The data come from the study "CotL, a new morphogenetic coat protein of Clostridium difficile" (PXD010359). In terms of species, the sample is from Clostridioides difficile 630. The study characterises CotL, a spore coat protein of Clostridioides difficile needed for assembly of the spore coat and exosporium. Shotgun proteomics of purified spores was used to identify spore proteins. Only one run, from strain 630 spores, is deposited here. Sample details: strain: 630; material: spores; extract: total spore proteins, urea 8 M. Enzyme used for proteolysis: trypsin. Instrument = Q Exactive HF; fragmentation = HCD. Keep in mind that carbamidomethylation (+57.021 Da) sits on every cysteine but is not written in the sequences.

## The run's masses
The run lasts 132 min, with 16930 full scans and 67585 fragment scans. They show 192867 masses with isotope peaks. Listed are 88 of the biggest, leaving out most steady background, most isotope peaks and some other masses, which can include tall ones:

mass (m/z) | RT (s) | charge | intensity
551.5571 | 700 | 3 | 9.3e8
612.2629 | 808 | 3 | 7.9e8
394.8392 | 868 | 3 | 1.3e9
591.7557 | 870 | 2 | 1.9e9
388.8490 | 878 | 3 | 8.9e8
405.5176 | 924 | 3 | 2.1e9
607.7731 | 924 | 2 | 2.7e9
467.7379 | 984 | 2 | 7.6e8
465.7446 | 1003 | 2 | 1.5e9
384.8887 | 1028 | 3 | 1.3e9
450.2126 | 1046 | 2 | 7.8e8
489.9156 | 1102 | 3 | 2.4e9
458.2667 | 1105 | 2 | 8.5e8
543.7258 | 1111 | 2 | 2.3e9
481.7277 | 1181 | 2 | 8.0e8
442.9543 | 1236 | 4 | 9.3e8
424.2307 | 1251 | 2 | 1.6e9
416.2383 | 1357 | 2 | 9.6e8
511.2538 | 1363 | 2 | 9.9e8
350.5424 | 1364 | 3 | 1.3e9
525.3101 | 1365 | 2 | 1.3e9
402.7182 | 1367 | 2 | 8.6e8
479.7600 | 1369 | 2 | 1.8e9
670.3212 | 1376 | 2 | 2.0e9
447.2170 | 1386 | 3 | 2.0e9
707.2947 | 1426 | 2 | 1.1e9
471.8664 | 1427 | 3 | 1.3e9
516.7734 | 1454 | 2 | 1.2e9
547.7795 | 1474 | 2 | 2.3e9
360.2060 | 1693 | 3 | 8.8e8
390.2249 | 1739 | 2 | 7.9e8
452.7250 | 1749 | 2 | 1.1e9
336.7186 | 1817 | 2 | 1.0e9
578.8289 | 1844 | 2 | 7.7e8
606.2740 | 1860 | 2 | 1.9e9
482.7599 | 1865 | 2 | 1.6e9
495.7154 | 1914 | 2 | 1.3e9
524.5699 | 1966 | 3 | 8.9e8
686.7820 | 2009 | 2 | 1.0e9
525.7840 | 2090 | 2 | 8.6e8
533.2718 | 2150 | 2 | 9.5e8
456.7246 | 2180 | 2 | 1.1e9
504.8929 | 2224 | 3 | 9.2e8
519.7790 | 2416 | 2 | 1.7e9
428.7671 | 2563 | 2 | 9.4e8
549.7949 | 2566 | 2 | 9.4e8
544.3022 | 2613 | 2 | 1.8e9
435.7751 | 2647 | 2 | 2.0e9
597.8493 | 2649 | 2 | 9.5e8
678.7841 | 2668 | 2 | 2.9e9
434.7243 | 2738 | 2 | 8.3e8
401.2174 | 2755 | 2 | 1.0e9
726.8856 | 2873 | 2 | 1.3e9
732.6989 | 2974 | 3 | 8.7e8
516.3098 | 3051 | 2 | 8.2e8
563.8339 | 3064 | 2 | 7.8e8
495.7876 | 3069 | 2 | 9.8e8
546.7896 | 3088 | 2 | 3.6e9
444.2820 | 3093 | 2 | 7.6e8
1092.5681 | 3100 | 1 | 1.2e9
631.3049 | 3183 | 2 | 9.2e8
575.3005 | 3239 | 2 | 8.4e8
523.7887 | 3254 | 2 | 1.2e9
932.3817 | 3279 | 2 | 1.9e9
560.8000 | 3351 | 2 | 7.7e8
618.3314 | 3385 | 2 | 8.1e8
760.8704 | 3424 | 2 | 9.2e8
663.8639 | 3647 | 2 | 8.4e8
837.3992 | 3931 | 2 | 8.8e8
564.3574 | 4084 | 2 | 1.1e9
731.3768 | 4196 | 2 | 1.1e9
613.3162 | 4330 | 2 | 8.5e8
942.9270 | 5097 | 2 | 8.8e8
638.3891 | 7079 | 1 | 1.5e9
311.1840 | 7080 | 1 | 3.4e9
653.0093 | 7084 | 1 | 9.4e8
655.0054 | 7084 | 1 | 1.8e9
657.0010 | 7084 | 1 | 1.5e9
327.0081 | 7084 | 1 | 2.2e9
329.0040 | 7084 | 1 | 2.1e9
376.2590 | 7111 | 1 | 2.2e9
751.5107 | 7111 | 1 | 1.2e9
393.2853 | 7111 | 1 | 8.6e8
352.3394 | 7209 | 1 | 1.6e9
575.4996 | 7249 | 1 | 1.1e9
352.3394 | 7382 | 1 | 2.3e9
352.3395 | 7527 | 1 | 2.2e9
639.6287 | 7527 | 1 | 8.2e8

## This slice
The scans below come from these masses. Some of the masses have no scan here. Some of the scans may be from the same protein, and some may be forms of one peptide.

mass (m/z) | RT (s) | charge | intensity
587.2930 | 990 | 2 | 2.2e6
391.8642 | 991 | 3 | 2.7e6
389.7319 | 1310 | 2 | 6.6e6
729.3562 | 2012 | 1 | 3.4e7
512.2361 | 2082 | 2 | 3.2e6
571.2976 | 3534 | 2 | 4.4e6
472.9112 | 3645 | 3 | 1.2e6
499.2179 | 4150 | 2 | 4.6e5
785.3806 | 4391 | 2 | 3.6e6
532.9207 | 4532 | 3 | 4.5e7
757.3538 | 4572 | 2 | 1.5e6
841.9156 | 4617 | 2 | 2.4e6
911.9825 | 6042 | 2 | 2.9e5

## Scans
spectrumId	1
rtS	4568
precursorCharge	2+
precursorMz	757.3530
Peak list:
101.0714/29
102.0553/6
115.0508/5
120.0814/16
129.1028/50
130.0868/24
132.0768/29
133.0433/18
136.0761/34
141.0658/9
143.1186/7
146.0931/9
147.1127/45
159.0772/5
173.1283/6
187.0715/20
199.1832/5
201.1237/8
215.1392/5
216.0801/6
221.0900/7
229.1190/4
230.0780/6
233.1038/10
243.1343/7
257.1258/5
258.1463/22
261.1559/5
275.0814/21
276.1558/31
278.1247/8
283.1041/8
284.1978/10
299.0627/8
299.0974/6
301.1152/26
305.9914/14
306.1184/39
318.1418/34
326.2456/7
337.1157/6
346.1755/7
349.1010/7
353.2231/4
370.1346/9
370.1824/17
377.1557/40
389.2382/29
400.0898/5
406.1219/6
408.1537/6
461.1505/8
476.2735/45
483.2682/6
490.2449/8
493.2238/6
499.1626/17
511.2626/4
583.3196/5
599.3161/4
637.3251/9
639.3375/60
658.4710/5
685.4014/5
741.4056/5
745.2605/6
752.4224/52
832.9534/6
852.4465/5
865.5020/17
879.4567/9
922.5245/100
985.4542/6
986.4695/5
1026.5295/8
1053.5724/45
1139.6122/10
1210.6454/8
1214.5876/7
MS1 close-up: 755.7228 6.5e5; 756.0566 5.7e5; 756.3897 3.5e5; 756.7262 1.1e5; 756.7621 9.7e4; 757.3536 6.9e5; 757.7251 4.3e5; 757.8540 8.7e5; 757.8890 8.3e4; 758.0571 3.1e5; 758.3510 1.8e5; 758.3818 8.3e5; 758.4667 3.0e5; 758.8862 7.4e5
Top candidate: ADNCMGLIYSLEK
ID confidence: firm, 99%
From: Acyl-CoA thioesterase (CD630_19660, Q187S7)
Peaks accounted for: y1 = 147.1127 | y2 = 276.1558 | y3 = 389.2382 | y4 = 476.2735 | y5 = 639.3375 | y6 = 752.4224 | y7 = 865.5020 | y8 = 922.5245 | y9 = 1053.5724 | b2 = 187.0715 | b3 = 301.1152 | b4 = 461.1505 | y1-H2O = 129.1028 | y1-NH3 = 130.0868 | y2-H2O = 258.1463 | b3-H2O = 283.1041 | b7-NH3 = 745.2605 | a2 = 159.0772 | int SL-CO = 173.1283 | int SL = 201.1237 | int LE-CO = 215.1392 | int DN = 230.0780 | int LE = 243.1343 | int NC = 275.0814 | int GLI = 284.1978 | int CMG = 349.1010 | int NCM = 406.1219 | Imm-E = 102.0553 | Imm-C(cam) = 133.0433 | Imm-Y = 136.0761

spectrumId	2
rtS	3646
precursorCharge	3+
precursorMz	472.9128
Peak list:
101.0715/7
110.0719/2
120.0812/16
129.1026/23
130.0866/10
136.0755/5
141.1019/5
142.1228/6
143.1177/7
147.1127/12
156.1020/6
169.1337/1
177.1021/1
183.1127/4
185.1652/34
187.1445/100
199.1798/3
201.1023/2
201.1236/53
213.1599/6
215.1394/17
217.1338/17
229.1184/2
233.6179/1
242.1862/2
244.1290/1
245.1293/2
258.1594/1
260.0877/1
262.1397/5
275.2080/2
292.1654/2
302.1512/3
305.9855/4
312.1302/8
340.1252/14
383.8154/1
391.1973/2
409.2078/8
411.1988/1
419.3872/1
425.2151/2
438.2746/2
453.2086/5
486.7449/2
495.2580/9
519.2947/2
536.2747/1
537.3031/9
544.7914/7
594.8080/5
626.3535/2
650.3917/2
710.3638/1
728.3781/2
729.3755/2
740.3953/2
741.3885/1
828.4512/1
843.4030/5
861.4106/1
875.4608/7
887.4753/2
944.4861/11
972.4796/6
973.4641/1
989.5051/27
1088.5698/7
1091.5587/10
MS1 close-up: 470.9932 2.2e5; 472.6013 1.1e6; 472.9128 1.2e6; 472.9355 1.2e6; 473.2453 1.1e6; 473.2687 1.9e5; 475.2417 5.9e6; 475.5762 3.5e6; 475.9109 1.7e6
Top candidate: DIPFGFNSTYKK
ID confidence: good, 90%
From: Acyl-CoA thioesterase (CD630_19660, Q187S7)
Peaks accounted for: y1 = 147.1127 | y2 = 275.2080 | y3 = 438.2746 | y5 = 626.3535 | y6 = 740.3953 | y7 = 887.4753 | y8 = 944.4861 | y9 = 1091.5587 | y10²⁺ = 594.8080 | b2 = 229.1184 | y1-H2O = 129.1026 | y1-NH3 = 130.0866 | a2 = 201.1236 | int PFG = 302.1512 | Imm-F = 120.0812 | Imm-Y = 136.0755

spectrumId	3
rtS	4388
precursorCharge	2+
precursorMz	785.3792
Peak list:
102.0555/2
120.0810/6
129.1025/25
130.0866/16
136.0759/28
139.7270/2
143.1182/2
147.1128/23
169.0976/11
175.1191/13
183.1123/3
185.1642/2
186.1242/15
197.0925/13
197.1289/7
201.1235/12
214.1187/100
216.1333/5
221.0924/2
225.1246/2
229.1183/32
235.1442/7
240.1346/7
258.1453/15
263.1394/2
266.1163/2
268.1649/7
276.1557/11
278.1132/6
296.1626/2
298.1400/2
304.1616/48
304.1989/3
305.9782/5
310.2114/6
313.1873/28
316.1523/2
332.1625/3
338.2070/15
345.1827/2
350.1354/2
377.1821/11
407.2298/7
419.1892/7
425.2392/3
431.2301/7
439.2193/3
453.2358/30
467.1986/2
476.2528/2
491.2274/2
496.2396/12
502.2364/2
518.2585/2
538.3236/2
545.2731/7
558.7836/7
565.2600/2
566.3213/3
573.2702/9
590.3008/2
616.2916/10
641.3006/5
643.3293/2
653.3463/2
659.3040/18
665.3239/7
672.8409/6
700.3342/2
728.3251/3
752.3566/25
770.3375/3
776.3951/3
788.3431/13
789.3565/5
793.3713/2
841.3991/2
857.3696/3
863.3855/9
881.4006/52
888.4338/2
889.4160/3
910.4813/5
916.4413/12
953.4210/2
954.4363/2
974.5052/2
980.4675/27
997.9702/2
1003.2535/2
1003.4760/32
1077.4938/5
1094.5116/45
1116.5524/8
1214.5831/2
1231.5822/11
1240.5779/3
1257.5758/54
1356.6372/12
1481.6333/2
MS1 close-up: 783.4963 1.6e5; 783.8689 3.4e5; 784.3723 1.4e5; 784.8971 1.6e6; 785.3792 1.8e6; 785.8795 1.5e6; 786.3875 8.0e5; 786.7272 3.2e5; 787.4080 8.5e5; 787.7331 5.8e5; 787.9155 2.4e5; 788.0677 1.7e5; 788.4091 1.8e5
Top candidate: VNVYNVESFVDER
ID confidence: firm, 99%
From: Acyl-CoA thioesterase (CD630_19660, Q187S7)
Peaks accounted for: y1 = 175.1191 | y2 = 304.1616 | y3 = 419.1892 | y4 = 518.2585 | y5 = 665.3239 | y6 = 752.3566 | y7 = 881.4006 | y8 = 980.4675 | y9 = 1094.5116 | y10 = 1257.5758 | y11 = 1356.6372 | b2 = 214.1187 | b3 = 313.1873 | b4 = 476.2528 | y7-H2O = 863.3855 | y9-NH3 = 1077.4938 | b2-NH3 = 197.0925 | b3-NH3 = 296.1626 | b5-NH3 = 573.2702 | a2 = 186.1242 | int VE-CO = 201.1235 | int VE = 229.1183 | int VY-CO = 235.1442 | int VY = 263.1394 | int YN = 278.1132 | int VES-H2O = 298.1400 | int VES = 316.1523 | int NVY = 377.1821 | int NVYN = 491.2274 | Imm-E = 102.0555 | Imm-F = 120.0810 | Imm-Y = 136.0759

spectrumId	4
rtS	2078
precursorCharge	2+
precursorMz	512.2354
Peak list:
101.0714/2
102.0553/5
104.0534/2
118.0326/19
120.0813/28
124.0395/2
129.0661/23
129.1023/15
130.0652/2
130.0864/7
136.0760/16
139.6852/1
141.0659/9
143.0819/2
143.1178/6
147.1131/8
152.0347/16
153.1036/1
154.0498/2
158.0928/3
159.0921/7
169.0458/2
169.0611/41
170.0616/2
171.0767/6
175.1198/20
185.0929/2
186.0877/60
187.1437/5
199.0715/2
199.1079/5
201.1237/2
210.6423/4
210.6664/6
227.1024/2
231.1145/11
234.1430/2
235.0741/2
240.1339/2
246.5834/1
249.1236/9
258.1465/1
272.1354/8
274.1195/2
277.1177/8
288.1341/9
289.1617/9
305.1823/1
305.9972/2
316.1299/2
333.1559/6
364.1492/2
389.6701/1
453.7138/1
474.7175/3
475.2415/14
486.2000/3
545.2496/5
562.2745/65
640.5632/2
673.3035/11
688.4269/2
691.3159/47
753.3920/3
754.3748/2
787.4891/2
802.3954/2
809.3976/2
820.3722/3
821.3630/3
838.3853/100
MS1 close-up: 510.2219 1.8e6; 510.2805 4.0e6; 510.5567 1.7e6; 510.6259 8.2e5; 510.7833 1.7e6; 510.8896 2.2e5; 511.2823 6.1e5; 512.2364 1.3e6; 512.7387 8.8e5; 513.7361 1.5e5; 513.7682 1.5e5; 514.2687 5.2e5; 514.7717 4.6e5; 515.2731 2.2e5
Top candidate: GQFESWNR
ID confidence: firm, 99%
From: Acyl-CoA thioesterase (CD630_19660, Q187S7)
Peaks accounted for: y1 = 175.1198 | y2 = 289.1617 | y3 = 475.2415 | y4 = 562.2745 | y5 = 691.3159 | y6 = 838.3853 | b2 = 186.0877 | b3 = 333.1559 | y2-NH3 = 272.1354 | y4-NH3 = 545.2496 | y5-H2O = 673.3035 | y6-H2O = 820.3722 | y6-NH3 = 821.3630 | y7-H2O²⁺ = 474.7175 | b2-NH3 = 169.0611 | b3-NH3 = 316.1299 | a2 = 158.0928 | int FE-CO = 249.1236 | int SW = 274.1195 | int FE = 277.1177 | int FES = 364.1492 | Imm-Q = 101.0714 | Imm-E = 102.0553 | Imm-F = 120.0813 | Imm-W = 159.0921

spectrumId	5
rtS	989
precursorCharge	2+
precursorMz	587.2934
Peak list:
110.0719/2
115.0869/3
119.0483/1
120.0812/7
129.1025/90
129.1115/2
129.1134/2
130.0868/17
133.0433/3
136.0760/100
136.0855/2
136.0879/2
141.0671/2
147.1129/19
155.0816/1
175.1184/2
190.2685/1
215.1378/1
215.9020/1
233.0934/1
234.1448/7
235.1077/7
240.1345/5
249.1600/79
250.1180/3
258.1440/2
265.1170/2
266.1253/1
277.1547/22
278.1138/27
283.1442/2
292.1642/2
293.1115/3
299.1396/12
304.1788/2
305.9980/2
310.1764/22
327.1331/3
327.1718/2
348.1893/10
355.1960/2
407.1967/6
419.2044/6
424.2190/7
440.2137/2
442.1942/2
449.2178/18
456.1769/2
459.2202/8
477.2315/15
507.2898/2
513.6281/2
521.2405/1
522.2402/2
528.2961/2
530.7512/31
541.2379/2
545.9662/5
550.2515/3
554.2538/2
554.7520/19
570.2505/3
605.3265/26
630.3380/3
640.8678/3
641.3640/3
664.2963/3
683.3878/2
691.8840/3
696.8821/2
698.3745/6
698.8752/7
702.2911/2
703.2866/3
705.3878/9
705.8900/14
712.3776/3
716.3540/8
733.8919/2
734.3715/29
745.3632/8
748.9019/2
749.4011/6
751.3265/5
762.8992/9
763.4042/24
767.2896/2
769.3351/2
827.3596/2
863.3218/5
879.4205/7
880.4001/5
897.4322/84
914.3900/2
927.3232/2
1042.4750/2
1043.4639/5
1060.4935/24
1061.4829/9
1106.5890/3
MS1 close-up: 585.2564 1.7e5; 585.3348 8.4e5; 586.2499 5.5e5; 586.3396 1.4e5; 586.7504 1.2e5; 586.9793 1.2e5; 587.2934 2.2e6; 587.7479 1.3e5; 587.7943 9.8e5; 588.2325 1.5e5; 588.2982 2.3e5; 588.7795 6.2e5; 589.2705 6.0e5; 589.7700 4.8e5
Top candidate: IYYEKENSK
ID confidence: firm, 99%
From: Uncharacterized protein (CD630_02960, Q18D36)
Peaks accounted for: y1 = 147.1129 | y2 = 234.1448 | y3 = 348.1893 | y4 = 477.2315 | y5 = 605.3265 | y6 = 734.3715 | y7 = 897.4322 | y7²⁺ = 449.2178 | y8 = 1060.4935 | y8²⁺ = 530.7512 | b2 = 277.1547 | b3 = 440.2137 | y1-H2O = 129.1025 | y1-NH3 = 130.0868 | y4-H2O = 459.2202 | y6-H2O = 716.3540 | y7-H2O = 879.4205 | y7-NH3 = 880.4001 | y8-H2O = 1042.4750 | y8-NH3 = 1043.4639 | y8-NH3²⁺ = 522.2402 | a2 = 249.1600 | int EK-H2O = 240.1345 | int EK = 258.1440 | int YE-CO = 265.1170 | int YE = 293.1115 | int YY-CO = 299.1396 | int YY = 327.1331 | int YYE = 456.1769 | int YEKE = 550.2515 | Imm-Y = 136.0760

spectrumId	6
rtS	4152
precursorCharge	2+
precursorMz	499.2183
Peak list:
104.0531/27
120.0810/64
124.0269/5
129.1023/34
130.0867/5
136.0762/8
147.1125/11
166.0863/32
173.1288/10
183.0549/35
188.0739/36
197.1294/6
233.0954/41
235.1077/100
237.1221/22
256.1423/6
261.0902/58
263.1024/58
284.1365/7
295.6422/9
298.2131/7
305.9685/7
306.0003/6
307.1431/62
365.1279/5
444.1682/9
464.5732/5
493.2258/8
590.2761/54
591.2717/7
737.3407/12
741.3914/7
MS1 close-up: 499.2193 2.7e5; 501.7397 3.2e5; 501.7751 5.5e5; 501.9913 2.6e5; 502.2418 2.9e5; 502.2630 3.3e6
Top candidate: MEFPWCK
ID confidence: firm, 99%
From: Acyl-CoA thioesterase (CD630_19660, Q187S7)
Peaks accounted for: y1 = 147.1125 | y2 = 307.1431 | y3 = 493.2258 | y4 = 590.2761 | y4²⁺ = 295.6422 | y5 = 737.3407 | b2 = 261.0902 | y1-H2O = 129.1023 | y1-NH3 = 130.0867 | a2 = 233.0954 | int PWC = 444.1682 | Imm-M = 104.0531 | Imm-F = 120.0810

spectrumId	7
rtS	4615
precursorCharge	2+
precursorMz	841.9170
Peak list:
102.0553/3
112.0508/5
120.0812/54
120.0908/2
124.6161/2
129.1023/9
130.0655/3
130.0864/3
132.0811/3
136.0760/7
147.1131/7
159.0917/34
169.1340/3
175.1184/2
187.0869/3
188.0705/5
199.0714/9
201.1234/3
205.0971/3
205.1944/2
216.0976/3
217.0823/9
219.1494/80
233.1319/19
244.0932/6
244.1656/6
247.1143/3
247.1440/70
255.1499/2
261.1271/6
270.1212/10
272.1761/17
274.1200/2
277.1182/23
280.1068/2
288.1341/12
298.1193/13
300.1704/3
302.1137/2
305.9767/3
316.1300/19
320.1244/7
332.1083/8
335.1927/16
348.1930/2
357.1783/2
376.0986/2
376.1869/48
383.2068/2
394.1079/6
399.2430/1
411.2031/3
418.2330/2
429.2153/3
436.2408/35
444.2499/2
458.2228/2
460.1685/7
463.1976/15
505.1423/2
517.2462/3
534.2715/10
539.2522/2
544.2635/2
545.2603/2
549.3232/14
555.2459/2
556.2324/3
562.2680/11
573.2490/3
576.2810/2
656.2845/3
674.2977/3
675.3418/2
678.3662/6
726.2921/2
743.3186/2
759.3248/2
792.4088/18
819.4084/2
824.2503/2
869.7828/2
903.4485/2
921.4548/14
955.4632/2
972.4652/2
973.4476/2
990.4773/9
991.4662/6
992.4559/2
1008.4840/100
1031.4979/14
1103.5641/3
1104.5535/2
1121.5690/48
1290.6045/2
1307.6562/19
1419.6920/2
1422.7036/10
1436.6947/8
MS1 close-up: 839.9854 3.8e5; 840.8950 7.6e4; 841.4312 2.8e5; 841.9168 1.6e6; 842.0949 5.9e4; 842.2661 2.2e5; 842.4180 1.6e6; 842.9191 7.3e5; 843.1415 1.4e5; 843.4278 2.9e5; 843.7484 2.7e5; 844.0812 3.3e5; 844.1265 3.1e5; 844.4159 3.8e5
Top candidate: VFEWISENEITSTK
ID confidence: firm, 99%
From: Acyl-CoA thioesterase (CD630_19660, Q187S7)
Peaks accounted for: y1 = 147.1131 | y3 = 335.1927 | y4 = 436.2408 | y5 = 549.3232 | y6 = 678.3662 | y7 = 792.4088 | y8 = 921.4548 | y9 = 1008.4840 | y10 = 1121.5690 | y11 = 1307.6562 | y12 = 1436.6947 | b2 = 247.1440 | b3 = 376.1869 | b4 = 562.2680 | y1-H2O = 129.1023 | y1-NH3 = 130.0864 | y4-H2O = 418.2330 | y8-H2O = 903.4485 | y9-H2O = 990.4773 | y9-NH3 = 991.4662 | y10-H2O = 1103.5641 | y10-NH3 = 1104.5535 | a2 = 219.1494 | a3 = 348.1930 | a4 = 534.2715 | int SE-H2O = 199.0714 | int IS = 201.1234 | int EN-CO = 216.0976 | int SE = 217.0823 | int EN = 244.0932 | int WI-CO = 272.1761 | int FE = 277.1182 | int EW-CO = 288.1341 | int EW-H2O = 298.1193 | int WI = 300.1704 | int EW = 316.1300 | int NEI = 357.1783 | int EWI-H2O = 411.2031 | int EWI = 429.2153 | int NEIT = 458.2228 | int SENE = 460.1685 | int FEW = 463.1976 | int FEWI = 576.2810 | Imm-E = 102.0553 | Imm-F = 120.0812 | Imm-W = 159.0917

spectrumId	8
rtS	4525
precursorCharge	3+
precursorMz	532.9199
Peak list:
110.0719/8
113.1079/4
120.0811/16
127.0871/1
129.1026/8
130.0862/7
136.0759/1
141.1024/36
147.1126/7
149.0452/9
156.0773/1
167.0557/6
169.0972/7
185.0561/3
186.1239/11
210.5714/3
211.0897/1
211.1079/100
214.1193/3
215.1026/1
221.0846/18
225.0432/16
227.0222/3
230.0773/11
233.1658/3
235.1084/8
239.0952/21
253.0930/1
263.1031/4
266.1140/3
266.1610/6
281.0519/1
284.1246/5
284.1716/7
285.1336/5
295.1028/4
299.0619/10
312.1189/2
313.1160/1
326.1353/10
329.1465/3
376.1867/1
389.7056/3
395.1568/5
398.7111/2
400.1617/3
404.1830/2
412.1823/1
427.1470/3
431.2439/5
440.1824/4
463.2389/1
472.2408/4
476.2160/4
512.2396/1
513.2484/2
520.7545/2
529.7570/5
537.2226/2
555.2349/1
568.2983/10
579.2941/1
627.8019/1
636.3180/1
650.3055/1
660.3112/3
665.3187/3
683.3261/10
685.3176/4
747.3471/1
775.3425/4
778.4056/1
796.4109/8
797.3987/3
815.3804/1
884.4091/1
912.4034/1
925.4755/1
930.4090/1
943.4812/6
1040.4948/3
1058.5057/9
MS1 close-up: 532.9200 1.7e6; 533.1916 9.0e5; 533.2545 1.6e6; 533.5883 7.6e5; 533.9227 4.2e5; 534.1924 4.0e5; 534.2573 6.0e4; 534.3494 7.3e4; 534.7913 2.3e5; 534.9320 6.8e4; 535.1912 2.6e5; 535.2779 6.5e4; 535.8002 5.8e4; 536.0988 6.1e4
Top candidate: no confident match

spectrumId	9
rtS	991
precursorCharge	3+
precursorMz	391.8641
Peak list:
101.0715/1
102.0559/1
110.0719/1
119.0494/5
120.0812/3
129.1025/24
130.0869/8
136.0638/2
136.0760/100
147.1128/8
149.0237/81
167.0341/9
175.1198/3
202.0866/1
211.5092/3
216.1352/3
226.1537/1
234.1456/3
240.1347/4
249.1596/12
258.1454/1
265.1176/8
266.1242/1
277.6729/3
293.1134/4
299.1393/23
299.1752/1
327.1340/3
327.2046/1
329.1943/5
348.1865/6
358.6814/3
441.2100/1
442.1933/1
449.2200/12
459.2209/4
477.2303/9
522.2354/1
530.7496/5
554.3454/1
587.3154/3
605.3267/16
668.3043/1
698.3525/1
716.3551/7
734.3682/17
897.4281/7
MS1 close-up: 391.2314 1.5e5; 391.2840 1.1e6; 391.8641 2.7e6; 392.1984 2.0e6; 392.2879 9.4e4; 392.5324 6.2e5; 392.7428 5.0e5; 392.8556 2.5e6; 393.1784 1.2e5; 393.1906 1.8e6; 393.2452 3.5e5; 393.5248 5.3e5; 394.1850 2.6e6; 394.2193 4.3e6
The same neutral mass as scan 5, in a different charge state and at about the same time. The peaks in common include scan 5's y2, y3, y4, y5, y6, y7, y7²⁺ and y8²⁺.
Top candidate: IYYEKENSK
ID confidence: firm, 99%
From: Uncharacterized protein (CD630_02960, Q18D36)
Peaks accounted for: y1 = 147.1128 | y2 = 234.1456 | y3 = 348.1865 | y4 = 477.2303 | y5 = 605.3267 | y6 = 734.3682 | y7 = 897.4281 | y7²⁺ = 449.2200 | y8²⁺ = 530.7496 | y1-H2O = 129.1025 | y1-NH3 = 130.0869 | y2-H2O = 216.1352 | y4-H2O = 459.2209 | y5-H2O = 587.3154 | y6-H2O = 716.3551 | y6-H2O²⁺ = 358.6814 | y8-NH3²⁺ = 522.2354 | a2 = 249.1596 | int EK-H2O = 240.1347 | int EK = 258.1454 | int YE-CO = 265.1176 | int YE = 293.1134 | int YY-CO = 299.1393 | int YY = 327.1340 | Imm-E = 102.0559 | Imm-Y = 136.0760

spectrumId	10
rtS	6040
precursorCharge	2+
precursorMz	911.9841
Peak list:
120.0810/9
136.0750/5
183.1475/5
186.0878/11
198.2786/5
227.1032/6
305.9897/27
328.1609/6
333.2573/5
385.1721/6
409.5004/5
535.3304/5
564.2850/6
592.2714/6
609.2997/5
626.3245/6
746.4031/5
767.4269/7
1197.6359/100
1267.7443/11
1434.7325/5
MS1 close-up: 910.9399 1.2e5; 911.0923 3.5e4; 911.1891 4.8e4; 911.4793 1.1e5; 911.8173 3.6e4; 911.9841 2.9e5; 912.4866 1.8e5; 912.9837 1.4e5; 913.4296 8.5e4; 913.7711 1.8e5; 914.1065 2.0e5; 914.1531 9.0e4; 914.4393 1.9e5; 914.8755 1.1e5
Top candidate: ANVNNIPSVFAFNFLR
ID confidence: tentative, 60%
From: Uncharacterized protein (CD630_02960, Q18D36), if the peptide is right
Peaks accounted for: y6 = 767.4269 | y10 = 1197.6359 | b2 = 186.0878 | b6 = 626.3245 | b6-NH3 = 609.2997 | int NVN = 328.1609 | Imm-F = 120.0810

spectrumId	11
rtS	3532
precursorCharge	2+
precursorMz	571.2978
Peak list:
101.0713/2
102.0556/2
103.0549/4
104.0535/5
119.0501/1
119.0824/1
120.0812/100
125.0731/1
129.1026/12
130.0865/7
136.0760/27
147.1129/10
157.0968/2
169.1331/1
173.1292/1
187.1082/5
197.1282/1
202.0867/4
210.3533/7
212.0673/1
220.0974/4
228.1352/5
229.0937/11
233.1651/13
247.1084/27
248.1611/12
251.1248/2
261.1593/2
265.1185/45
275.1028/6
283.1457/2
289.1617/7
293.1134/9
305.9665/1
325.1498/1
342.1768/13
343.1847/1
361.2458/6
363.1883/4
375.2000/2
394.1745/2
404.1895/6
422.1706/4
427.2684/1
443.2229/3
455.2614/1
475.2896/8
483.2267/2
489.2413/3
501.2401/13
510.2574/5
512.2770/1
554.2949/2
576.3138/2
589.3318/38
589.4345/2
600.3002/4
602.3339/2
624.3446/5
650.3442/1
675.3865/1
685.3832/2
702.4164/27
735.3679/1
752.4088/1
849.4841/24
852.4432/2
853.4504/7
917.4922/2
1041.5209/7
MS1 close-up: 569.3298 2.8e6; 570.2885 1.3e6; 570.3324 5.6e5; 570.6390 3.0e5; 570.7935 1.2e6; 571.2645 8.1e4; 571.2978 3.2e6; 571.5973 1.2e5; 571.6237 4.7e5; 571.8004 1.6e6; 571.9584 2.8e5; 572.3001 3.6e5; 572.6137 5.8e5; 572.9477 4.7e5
Top candidate: EYFINNLTK
ID confidence: firm, 99%
From: Uncharacterized protein (CD630_02960, Q18D36)
Peaks accounted for: y1 = 147.1129 | y2 = 248.1611 | y3 = 361.2458 | y4 = 475.2896 | y5 = 589.3318 | y6 = 702.4164 | y7 = 849.4841 | b2 = 293.1134 | y1-H2O = 129.1026 | y1-NH3 = 130.0865 | y6-NH3 = 685.3832 | b2-H2O = 275.1028 | b3-H2O = 422.1706 | a1 = 102.0556 | a2 = 265.1185 | int IN = 228.1352 | int NN = 229.0937 | int FI-CO = 233.1651 | int FI = 261.1593 | int INN = 342.1768 | int NNLT = 443.2229 | int INNL = 455.2614 | Imm-F = 120.0812 | Imm-Y = 136.0760

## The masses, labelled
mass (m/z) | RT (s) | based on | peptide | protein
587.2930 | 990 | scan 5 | IYYEKENSK | Uncharacterized protein (Q18D36)
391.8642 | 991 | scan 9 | IYYEKENSK | Uncharacterized protein (Q18D36)
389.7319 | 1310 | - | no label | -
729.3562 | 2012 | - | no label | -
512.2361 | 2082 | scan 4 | GQFESWNR | Acyl-CoA thioesterase (Q187S7)
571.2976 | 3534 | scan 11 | EYFINNLTK | Uncharacterized protein (Q18D36)
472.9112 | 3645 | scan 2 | DIPFGFNSTYKK | Acyl-CoA thioesterase (Q187S7)
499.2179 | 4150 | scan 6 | MEFPWCK | Acyl-CoA thioesterase (Q187S7)
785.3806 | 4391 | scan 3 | VNVYNVESFVDER | Acyl-CoA thioesterase (Q187S7)
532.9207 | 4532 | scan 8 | no label | -
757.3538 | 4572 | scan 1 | ADNCMGLIYSLEK | Acyl-CoA thioesterase (Q187S7)
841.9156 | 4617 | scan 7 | VFEWISENEITSTK | Acyl-CoA thioesterase (Q187S7)
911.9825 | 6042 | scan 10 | ANVNNIPSVFAFNFLR (uncertain) | Uncharacterized protein (Q18D36), if the peptide is right

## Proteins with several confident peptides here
- Scans 1, 2, 3, 4, 6 and 7: 6 peptides of Acyl-CoA thioesterase (CD630_19660, Q187S7). These scans cover residues 3-15, 35-41, 73-85, 206-219, 299-310 and 410-417 of its 432 residues.
- Scans 5, 9 and 11: 2 peptides of Uncharacterized protein (CD630_02960, Q18D36). These scans cover residues 3-11 and 42-50 of its 87 residues. Scan 10 may belong here too.